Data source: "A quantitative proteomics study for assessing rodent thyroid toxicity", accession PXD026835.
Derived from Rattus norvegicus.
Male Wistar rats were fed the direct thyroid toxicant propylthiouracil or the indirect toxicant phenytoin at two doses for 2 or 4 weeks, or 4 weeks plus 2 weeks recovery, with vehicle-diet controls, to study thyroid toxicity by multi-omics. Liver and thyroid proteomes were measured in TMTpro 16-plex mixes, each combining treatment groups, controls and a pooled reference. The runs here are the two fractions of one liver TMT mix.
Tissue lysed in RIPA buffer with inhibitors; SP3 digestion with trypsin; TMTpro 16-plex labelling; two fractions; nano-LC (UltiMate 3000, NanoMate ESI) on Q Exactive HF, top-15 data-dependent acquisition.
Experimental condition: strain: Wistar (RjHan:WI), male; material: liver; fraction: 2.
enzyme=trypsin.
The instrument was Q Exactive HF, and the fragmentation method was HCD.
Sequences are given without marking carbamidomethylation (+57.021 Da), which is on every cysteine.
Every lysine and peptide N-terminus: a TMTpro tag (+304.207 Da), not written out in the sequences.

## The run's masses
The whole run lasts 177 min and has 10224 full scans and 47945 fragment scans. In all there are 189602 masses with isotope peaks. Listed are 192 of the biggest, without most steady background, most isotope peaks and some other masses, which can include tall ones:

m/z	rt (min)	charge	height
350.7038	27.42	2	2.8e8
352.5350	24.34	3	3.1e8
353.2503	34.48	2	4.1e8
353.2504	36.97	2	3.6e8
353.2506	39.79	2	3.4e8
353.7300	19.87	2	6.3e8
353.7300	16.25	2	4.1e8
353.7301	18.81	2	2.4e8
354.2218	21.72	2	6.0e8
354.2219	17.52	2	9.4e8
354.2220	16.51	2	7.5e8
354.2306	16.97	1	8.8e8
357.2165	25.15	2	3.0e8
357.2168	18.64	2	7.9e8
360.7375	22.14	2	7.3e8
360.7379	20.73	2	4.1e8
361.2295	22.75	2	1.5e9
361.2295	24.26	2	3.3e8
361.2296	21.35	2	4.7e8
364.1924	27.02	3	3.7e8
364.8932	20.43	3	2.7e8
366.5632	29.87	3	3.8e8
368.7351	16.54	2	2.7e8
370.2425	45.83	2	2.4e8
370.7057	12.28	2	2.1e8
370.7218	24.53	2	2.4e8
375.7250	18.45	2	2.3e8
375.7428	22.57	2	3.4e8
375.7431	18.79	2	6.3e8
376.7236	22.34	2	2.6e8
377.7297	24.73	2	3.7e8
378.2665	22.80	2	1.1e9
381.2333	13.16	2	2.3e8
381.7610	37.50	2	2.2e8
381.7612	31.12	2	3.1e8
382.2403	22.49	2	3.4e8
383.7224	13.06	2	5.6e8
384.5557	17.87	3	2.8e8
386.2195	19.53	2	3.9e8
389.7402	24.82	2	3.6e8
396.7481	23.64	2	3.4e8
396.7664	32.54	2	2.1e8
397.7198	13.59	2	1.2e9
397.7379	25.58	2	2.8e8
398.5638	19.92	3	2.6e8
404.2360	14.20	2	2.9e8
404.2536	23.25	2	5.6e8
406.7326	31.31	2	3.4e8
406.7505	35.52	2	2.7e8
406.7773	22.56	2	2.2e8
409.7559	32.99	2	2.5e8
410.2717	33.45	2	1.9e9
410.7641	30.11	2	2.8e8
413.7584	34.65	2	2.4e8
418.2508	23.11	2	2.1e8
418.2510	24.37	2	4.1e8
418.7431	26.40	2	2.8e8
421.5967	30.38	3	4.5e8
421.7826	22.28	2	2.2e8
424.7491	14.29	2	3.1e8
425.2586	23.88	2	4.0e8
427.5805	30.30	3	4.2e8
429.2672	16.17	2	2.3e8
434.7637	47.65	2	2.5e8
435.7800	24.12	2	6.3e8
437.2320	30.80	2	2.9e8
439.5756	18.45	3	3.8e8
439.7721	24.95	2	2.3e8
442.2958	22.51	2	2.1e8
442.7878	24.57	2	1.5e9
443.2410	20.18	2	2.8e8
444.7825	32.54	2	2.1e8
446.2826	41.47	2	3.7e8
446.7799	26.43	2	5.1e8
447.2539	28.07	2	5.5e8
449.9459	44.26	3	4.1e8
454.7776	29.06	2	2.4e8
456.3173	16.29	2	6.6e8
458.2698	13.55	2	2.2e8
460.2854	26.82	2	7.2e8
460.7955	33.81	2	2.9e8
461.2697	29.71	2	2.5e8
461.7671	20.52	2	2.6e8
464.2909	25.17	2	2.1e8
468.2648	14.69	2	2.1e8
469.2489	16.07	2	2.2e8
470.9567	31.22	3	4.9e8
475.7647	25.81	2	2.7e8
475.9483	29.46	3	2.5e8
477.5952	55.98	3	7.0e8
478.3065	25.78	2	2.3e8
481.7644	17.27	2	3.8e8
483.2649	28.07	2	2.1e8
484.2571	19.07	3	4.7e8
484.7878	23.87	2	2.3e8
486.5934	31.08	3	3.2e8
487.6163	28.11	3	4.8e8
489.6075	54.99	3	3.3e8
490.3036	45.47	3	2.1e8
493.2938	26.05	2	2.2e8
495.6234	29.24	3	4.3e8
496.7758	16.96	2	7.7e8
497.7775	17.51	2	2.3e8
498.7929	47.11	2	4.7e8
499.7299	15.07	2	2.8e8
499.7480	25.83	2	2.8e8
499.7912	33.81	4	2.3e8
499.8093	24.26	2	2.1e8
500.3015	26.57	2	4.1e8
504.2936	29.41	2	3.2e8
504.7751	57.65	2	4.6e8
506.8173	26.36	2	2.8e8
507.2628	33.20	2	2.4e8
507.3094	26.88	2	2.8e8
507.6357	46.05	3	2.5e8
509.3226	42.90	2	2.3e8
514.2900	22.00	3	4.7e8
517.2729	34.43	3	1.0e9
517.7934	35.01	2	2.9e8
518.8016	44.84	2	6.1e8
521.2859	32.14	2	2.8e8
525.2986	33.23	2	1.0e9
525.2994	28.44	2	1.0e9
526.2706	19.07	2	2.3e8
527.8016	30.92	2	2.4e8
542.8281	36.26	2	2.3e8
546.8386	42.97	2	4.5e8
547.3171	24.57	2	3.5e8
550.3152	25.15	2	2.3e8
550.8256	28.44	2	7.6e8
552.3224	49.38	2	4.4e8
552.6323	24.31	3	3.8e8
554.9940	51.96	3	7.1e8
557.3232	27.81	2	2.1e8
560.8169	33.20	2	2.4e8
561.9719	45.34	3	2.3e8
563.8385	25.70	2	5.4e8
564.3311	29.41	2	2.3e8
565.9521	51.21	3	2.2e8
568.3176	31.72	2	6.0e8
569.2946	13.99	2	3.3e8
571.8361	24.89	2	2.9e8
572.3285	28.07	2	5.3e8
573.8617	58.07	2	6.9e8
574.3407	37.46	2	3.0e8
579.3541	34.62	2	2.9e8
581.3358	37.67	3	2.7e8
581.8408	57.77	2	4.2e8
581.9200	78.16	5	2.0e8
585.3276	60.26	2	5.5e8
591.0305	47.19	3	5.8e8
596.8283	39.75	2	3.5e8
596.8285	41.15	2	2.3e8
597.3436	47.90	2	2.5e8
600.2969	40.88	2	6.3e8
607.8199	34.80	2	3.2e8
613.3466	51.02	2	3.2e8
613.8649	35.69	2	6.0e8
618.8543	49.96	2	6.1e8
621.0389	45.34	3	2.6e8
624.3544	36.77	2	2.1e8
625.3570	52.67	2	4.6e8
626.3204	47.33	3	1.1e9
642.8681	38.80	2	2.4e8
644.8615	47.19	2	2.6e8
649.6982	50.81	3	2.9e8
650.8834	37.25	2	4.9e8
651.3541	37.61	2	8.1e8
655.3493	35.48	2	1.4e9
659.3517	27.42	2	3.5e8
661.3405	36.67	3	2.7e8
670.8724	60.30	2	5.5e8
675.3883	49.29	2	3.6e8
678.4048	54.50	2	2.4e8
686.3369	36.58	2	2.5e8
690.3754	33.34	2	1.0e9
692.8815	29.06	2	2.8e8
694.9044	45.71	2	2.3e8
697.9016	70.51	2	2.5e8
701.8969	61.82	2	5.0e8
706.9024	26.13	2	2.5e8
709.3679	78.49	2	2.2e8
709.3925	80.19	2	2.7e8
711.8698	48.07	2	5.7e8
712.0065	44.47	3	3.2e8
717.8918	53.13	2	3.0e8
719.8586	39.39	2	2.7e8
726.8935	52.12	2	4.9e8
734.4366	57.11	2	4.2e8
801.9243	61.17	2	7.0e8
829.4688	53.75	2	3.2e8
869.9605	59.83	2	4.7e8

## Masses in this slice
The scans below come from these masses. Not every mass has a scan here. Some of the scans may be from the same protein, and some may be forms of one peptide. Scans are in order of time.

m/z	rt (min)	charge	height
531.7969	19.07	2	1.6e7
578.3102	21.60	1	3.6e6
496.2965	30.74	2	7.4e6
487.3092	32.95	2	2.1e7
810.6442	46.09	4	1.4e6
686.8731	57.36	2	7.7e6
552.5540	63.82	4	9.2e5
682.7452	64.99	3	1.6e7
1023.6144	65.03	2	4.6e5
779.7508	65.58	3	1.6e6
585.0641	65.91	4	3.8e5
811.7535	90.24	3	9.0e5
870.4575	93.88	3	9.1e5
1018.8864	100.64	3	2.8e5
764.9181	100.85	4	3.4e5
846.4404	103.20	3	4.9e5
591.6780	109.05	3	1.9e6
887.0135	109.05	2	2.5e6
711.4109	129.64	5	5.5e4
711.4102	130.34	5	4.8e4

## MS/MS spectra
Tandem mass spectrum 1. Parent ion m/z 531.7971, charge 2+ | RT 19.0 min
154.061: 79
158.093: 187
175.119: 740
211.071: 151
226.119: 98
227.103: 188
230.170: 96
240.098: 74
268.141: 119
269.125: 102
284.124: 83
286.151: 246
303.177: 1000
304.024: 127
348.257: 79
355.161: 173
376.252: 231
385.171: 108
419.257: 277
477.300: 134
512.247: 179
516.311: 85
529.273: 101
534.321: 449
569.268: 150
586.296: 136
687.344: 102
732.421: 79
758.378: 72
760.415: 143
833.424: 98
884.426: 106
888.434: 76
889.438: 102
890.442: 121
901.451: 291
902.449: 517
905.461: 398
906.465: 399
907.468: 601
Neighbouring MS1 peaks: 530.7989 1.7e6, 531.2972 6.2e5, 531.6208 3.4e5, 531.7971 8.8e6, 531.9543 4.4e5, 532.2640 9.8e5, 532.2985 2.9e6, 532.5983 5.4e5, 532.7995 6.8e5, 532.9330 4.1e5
Hits:
1) ATGPEQR [confident, 99%]
Annotated peaks:
158.093 y1-NH3
175.119 y1
227.103 int PE
284.124 int GPE
286.151 y2-NH3
303.177 y2
348.257 a1
355.161 int PEQ
376.252 b1
385.171 int TGPE
477.300 b2
512.247 y4-NH3
516.311 b3-H2O
529.273 y4
534.321 b3
569.268 y5-NH3
586.296 y5
687.344 y6
732.421 a5
760.415 b5

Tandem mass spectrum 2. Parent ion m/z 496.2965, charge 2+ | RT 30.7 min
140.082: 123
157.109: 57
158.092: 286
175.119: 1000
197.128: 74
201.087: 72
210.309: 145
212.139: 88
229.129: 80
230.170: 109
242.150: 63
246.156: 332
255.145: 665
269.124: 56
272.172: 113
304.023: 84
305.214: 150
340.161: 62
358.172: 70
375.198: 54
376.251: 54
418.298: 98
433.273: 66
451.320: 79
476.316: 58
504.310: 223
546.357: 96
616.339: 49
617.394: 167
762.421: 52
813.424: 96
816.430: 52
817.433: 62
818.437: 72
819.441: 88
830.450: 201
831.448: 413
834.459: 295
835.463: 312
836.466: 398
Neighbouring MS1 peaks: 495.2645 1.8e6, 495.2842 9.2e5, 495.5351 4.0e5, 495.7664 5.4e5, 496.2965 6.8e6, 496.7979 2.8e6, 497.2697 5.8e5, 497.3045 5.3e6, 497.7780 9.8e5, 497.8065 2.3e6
Hits:
1) AGAIAER [unlikely, 20%]
2) GALAEAR [unlikely, 20%]
Annotated peaks, taking the likeliest candidate:
157.109 y1-H2O
158.092 y1-NH3
175.119 y1
242.150 int GAI
305.214 intact tag
358.172 y3-NH3
375.198 y3
376.251 b1
433.273 b2
476.316 a3
504.310 b3
616.339 y6
617.394 b4

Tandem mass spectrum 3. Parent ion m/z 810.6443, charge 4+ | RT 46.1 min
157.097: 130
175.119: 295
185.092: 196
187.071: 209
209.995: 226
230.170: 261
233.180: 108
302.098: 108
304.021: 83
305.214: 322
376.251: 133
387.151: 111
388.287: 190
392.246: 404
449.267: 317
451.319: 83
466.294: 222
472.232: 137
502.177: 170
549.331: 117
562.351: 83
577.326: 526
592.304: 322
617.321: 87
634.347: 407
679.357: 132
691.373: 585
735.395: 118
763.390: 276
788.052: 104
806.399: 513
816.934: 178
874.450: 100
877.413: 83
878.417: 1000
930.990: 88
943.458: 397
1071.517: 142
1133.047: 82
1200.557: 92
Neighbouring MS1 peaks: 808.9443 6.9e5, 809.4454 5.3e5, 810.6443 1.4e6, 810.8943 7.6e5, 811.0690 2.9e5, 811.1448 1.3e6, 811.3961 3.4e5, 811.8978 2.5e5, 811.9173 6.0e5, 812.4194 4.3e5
Hits:
1) SGQGEDPSSDDLDKEQHDVTNTTR [confident, 99%]
Annotated peaks:
157.097 int PS-CO
175.119 y1
185.092 int PS
187.071 int GE
302.098 int GED
305.214 intact tag
387.151 int DPSS
392.246 b1
449.267 b2
472.232 y8++
502.177 int PSSDD
549.331 a3
562.351 int KE
577.326 b3
592.304 y5
617.321 b4-NH3
634.347 b4
691.373 y6
735.395 a5
763.390 b5
788.052 y18+++
806.399 y7
816.934 y11++
874.450 y12++
878.417 b6
930.990 y13++
943.458 y8
1071.517 y9
1133.047 y17++
1200.557 y10

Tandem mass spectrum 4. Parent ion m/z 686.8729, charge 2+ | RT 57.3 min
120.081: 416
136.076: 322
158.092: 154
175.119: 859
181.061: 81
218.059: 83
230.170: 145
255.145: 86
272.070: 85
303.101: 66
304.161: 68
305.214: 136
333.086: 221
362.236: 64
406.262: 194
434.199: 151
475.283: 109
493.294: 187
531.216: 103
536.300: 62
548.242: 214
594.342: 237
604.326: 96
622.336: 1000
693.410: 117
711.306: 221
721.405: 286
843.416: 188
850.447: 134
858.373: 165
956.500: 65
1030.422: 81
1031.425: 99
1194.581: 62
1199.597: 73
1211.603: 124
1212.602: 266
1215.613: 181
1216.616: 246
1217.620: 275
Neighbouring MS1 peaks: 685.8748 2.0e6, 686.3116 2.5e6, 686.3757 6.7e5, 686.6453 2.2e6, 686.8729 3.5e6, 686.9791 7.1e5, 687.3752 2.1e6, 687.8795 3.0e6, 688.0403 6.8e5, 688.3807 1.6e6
Hits:
1) GSSYSGLLER [confident, 99%]
Annotated peaks:
136.076 immonium Y
158.092 y1-NH3
175.119 y1
304.161 y2
305.214 intact tag
362.236 b1
536.300 b3
843.416 b6
956.500 b7

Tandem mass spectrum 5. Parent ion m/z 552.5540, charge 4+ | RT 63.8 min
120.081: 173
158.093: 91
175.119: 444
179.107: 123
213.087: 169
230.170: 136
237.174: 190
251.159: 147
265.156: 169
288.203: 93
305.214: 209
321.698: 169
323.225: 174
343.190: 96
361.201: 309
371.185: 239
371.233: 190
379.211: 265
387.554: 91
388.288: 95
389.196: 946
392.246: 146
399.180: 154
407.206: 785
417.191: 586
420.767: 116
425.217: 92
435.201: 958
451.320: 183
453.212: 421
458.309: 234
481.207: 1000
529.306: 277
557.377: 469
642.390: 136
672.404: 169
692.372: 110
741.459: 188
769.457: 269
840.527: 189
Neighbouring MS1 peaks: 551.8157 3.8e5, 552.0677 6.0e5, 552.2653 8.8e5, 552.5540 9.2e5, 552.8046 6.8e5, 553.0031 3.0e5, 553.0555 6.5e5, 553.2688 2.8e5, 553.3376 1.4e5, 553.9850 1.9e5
Hits:
1) SHLVVHSNMEPDVGLLR [confident, 99%]
Annotated peaks:
158.093 y1-NH3
175.119 y1
265.156 b2++
288.203 y2
305.214 intact tag
321.698 b3++
371.233 b4++
392.246 b1
420.767 b5++
458.309 y4
529.306 b2
557.377 y5
642.390 b3
672.404 y6
741.459 b4
769.457 y7
840.527 b5

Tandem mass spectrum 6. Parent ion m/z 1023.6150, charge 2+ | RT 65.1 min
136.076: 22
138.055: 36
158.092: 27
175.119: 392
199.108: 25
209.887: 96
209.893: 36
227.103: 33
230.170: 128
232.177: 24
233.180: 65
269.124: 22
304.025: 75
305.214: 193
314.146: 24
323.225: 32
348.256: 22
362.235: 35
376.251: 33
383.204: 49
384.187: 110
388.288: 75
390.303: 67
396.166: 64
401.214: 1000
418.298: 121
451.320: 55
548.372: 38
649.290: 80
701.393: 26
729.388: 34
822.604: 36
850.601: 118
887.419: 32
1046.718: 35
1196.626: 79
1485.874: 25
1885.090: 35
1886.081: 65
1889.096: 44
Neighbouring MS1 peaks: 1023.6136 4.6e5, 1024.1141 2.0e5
Hits:
1) LKPVIGVNTDPER [confident, 99%]
Annotated peaks:
158.092 y1-NH3
175.119 y1
199.108 int PE-CO
227.103 int PE
305.214 intact tag
383.204 y3-H2O
384.187 y3-NH3
390.303 a1
401.214 y3
418.298 b1
822.604 a2
850.601 b2
887.419 y8
1046.718 b4
1196.626 y11

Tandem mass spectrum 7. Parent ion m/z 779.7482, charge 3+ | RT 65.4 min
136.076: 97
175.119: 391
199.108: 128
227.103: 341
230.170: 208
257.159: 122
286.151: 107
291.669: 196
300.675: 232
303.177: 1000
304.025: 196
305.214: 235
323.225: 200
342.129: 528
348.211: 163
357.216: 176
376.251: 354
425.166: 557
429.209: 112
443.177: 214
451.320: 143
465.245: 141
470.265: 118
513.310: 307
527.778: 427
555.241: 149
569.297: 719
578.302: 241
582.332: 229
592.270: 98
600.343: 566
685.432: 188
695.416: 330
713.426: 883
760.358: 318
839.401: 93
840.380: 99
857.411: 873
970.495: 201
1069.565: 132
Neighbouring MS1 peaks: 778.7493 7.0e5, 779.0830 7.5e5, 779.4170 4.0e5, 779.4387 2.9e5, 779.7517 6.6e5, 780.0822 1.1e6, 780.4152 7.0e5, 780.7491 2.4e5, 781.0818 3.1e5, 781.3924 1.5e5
Hits:
1) AHSLPEDTLVLPPASSDQR [confident, 99%]
Annotated peaks:
175.119 y1
199.108 int PE-CO
227.103 int PE
257.159 b2++
286.151 y2-NH3
291.669 b3-H2O++
300.675 b3++
303.177 y2
305.214 intact tag
342.129 int PED
348.211 b4-H2O++
357.216 b4++
376.251 b1
429.209 y8++
443.177 int PEDT
470.265 b6++
513.310 b2
527.778 b7++
555.241 int PPASSD
569.297 b8-H2O++
578.302 b8++
582.332 b3-H2O
592.270 y5
600.343 b3
685.432 a4
695.416 b4-H2O
713.426 b4
760.358 y7
839.401 y8-H2O
840.380 y8-NH3
857.411 y8
970.495 y9
1069.565 y10

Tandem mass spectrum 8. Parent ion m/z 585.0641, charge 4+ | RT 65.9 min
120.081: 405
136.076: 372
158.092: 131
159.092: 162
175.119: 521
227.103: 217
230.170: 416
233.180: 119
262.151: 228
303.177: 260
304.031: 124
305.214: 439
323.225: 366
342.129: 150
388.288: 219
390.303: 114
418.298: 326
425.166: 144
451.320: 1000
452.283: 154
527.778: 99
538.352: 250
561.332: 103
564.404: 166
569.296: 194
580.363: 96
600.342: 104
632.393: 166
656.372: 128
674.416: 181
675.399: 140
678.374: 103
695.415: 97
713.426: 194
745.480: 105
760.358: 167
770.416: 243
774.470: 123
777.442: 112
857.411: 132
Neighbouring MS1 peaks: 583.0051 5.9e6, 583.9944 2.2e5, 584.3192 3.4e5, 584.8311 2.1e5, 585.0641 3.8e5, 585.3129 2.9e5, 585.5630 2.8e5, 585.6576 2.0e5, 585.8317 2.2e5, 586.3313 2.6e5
The same neutral mass as scan 7, in a different charge state. Recurring here: that scan's b3, b4, b7++, y1, y2, y7 and y8.
Hits:
1) AHSLPEDTLVLPPASSDQR [probable, 90%]
Annotated peaks:
158.092 y1-NH3
175.119 y1
303.177 y2
305.214 intact tag
342.129 int PED
527.778 b7++
569.296 b8-H2O++
600.342 b3
695.415 b4-H2O
713.426 b4
760.358 y7
857.411 y8

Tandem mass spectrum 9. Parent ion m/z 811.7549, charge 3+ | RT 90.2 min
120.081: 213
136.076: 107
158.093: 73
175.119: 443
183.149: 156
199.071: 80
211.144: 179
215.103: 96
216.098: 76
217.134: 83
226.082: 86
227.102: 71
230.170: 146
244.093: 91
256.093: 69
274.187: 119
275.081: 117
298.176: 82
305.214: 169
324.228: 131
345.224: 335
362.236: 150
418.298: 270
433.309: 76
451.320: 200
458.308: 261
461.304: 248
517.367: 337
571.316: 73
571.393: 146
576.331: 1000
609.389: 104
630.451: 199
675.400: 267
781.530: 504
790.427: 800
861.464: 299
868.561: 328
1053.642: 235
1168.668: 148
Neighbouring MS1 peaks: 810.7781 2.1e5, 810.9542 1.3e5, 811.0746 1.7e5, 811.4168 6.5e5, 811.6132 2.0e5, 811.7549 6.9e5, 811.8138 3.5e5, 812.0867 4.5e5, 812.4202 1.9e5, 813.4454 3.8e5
Hits:
1) GVDVDACNEDGQSPLLLAVR as its M+1 isotope [confident, 99%]
Annotated peaks:
158.093 y1-NH3
175.119 y1
183.149 int PL-CO
211.144 int PL
215.103 int VD
216.098 int QS
226.082 int NE-H2O
244.093 int NE
274.187 y2
275.081 int CN
298.176 int SPL
305.214 intact tag
324.228 int PLL
345.224 y3
362.236 b1
433.309 a2
458.308 y4
461.304 b2
571.393 y5
576.331 b3
675.400 b4
781.530 y7
790.427 b5
861.464 b6
868.561 y8
1053.642 y10
1168.668 y11

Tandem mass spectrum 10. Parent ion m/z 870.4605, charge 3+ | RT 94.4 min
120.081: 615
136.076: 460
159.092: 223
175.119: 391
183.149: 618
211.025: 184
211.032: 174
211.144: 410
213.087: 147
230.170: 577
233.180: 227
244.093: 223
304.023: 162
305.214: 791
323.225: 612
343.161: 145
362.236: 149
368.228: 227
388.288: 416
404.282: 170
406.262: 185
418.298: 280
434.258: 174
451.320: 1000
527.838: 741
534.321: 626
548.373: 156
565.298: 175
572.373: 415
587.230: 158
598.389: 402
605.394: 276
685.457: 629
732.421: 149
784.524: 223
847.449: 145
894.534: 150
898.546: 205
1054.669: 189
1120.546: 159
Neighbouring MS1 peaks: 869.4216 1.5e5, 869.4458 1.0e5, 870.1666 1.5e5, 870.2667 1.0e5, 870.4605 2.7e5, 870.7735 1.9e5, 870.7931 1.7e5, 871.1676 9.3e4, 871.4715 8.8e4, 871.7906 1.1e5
Hits: not identified

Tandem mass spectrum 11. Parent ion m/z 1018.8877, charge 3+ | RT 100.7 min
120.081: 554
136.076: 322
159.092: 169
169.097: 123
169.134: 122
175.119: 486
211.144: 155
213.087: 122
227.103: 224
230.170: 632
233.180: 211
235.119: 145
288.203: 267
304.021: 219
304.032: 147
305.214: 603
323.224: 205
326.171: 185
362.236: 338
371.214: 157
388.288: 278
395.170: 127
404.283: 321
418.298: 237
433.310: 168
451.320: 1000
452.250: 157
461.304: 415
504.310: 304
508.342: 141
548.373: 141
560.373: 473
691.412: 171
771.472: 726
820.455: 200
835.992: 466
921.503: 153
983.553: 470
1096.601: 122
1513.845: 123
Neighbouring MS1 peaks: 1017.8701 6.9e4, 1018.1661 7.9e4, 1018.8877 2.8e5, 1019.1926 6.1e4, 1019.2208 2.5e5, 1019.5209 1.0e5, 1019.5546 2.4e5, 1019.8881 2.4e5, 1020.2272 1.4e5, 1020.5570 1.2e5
Hits:
1) GVVMETFGSGN[+0.9840]GPTKPDLIQELR [probable, 90%]
Annotated peaks:
120.081 immonium F
175.119 y1
213.087 int PD
288.203 y2
305.214 intact tag
326.171 int PDL
362.236 b1
433.310 a2
461.304 b2
560.373 b3
691.412 b4
771.472 y6
820.455 b5
835.992 y12++
921.503 b6
983.553 y8

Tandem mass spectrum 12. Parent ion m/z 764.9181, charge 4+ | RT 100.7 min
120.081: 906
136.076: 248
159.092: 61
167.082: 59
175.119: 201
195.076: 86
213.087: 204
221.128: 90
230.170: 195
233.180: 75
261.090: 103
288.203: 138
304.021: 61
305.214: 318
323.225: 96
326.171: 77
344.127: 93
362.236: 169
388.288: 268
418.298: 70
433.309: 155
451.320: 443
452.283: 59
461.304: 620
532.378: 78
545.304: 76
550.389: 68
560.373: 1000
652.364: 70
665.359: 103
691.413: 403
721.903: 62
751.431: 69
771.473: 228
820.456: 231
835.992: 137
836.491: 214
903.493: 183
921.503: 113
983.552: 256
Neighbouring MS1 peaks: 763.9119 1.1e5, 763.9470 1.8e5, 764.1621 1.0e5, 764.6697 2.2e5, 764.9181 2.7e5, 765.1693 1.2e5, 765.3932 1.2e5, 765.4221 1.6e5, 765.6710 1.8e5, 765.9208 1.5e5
Hits:
1) GVVMETFGSGN[+0.9840]GPTKPDLIQELR as its M+2 isotope [probable, 90%]
Annotated peaks:
120.081 immonium F
175.119 y1
213.087 int PD
261.090 int ME
288.203 y2
305.214 intact tag
326.171 int PDL
362.236 b1
433.309 a2
461.304 b2
532.378 a3
545.304 y4
560.373 b3
691.413 b4
771.473 y6
820.456 b5
835.992 y12++
836.491 y12++ iso1
903.493 b6-H2O
921.503 b6
983.552 y8

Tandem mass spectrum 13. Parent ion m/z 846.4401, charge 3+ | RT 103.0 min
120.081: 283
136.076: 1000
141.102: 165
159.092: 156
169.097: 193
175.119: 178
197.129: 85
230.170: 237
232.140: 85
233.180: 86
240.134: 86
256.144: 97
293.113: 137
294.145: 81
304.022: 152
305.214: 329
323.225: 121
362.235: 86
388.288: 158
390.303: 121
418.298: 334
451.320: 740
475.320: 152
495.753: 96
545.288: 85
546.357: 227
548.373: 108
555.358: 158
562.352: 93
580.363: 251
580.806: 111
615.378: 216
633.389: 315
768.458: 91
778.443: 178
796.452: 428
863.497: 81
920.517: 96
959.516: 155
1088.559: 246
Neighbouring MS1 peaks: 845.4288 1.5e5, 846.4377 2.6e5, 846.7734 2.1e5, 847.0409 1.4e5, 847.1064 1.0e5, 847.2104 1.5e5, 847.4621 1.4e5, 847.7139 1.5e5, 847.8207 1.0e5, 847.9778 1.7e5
Hits:
1) GLASYYEISVDDGPWEK [confident, 99%]
Annotated peaks:
136.076 immonium Y
159.092 immonium W
293.113 int YE
305.214 intact tag
362.235 b1
451.320 y1
475.320 b2
546.357 b3
562.352 y2-H2O
580.363 y2
615.378 b4-H2O
633.389 b4
768.458 a5
778.443 b5-H2O
796.452 b5
863.497 y4
920.517 y5
959.516 b6
1088.559 b7

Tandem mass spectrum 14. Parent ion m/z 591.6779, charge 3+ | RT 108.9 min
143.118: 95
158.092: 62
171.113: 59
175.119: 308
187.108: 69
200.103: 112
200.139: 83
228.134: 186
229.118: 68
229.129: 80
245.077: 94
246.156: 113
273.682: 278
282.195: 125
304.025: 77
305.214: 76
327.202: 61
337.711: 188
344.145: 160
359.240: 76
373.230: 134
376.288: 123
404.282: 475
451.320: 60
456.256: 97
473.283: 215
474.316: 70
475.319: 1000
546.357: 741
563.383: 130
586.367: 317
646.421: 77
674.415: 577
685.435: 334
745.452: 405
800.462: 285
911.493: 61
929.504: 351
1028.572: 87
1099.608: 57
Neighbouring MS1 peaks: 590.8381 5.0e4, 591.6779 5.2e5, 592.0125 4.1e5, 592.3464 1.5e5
Hits:
1) VAAQAVEDVLNIAR [confident, 99%]
Annotated peaks:
143.118 int AV-CO
158.092 y1-NH3
171.113 int AV
175.119 y1
200.103 int AQ
200.139 int LN-CO
228.134 int LN
229.118 int VE
229.129 y2-NH3
245.077 int ED
246.156 y2
305.214 intact tag
327.202 int VLN
344.145 int VED
359.240 y3
376.288 a1
404.282 b1
456.256 y4-NH3
473.283 y4
475.319 b2
546.357 b3
586.367 y5
646.421 a4
674.415 b4
685.435 y6
745.452 b5
800.462 y7
911.493 y8-H2O
929.504 y8
1028.572 y9
1099.608 y10

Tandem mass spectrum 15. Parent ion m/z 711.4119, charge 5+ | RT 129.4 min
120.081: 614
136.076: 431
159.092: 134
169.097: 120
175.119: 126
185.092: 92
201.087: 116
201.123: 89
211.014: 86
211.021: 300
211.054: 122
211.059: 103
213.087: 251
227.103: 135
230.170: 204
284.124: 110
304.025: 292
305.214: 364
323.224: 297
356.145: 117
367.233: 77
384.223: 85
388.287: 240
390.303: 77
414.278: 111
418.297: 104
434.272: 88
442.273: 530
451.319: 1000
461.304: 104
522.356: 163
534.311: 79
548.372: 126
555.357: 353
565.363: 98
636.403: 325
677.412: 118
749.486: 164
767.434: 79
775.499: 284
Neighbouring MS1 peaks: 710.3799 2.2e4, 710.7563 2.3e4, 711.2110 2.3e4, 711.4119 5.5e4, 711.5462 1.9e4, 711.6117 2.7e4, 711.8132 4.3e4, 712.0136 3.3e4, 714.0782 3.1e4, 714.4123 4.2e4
Hits:
1) HIPDAPEEFISELAEHLIKPLNK [probable, 90%]
Annotated peaks:
120.081 immonium F
284.124 int PDA
305.214 intact tag
356.145 int PEE
384.223 b4++
414.278 a1
442.273 b1
451.319 y1
555.357 b2
565.363 y2
767.434 b4
775.499 y4

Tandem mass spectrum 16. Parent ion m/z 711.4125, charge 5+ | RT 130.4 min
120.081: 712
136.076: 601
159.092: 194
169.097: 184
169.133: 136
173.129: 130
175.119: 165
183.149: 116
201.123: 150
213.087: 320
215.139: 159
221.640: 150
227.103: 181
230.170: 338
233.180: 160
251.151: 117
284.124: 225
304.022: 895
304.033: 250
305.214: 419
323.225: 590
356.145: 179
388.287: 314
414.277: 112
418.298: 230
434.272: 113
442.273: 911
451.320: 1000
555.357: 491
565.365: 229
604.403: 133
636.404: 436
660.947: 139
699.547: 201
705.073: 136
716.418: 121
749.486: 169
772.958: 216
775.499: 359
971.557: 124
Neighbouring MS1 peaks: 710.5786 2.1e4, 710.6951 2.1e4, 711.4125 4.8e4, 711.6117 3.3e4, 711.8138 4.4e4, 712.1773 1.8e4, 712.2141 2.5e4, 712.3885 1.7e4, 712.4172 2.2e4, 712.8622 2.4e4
The same precursor as scan 15. Shared peaks include that scan's b1, b2, y1, y2 and y4.
Hits:
1) HIPDAPEEFISELAEHLIKPLNK [probable, 90%]
Annotated peaks:
120.081 immonium F
221.640 b1++
284.124 int PDA
305.214 intact tag
356.145 int PEE
414.277 a1
442.273 b1
451.320 y1
555.357 b2
565.365 y2
604.403 y5++
660.947 y6++
775.499 y4

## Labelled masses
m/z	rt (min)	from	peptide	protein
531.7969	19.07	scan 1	ATGPEQR	Aspg
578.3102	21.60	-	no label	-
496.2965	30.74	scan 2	AGAIAER (only a guess)	Hexa, if the peptide is right
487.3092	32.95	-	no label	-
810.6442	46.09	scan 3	SGQGEDPSSDDLDKEQHDVTNTTR	Ufl1
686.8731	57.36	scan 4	GSSYSGLLER	Nadk2
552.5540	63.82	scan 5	SHLVVHSNMEPDVGLLR	Aspg
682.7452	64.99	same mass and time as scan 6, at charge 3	LKPVIGVNTDPER	Nadk2
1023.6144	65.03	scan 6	LKPVIGVNTDPER	Nadk2
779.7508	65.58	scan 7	AHSLPEDTLVLPPASSDQR	Aspg
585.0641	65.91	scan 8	AHSLPEDTLVLPPASSDQR	Aspg
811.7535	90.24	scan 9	GVDVDACNEDGQSPLLLAVR as its M+1 isotope	Aspg
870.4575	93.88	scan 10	no label	-
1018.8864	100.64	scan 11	GVVMETFGSGN[+0.9840]GPTKPDLIQELR	Aspg
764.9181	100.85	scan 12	GVVMETFGSGN[+0.9840]GPTKPDLIQELR as its M+2 isotope	Aspg
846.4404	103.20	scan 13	GLASYYEISVDDGPWEK	a variant or close relative of Nadk2
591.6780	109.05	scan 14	VAAQAVEDVLNIAR	Nadk2
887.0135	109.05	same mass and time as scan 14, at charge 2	VAAQAVEDVLNIAR	Nadk2
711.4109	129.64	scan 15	HIPDAPEEFISELAEHLIKPLNK	Ufl1
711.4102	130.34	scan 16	HIPDAPEEFISELAEHLIKPLNK	Ufl1

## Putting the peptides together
- Scans 1, 5, 7, 8, 9, 11 and 12: 5 peptides of 60 kDa lysophospholipase (Aspg, O88202). These scans cover residues 4-10, 53-71, 226-242, 262-284 and 454-473 of its 564 residues.
- Scans 3, 15 and 16: 2 peptides of E3 UFM1-protein ligase 1 (Ufl1, B2GV24). These scans cover residues 489-511 and 745-768 of its 793 residues.
- Scans 4, 6, 13 and 14: 4 peptides of NAD kinase 2, mitochondrial (Nadk2, Q1HCL7) or of its close relatives.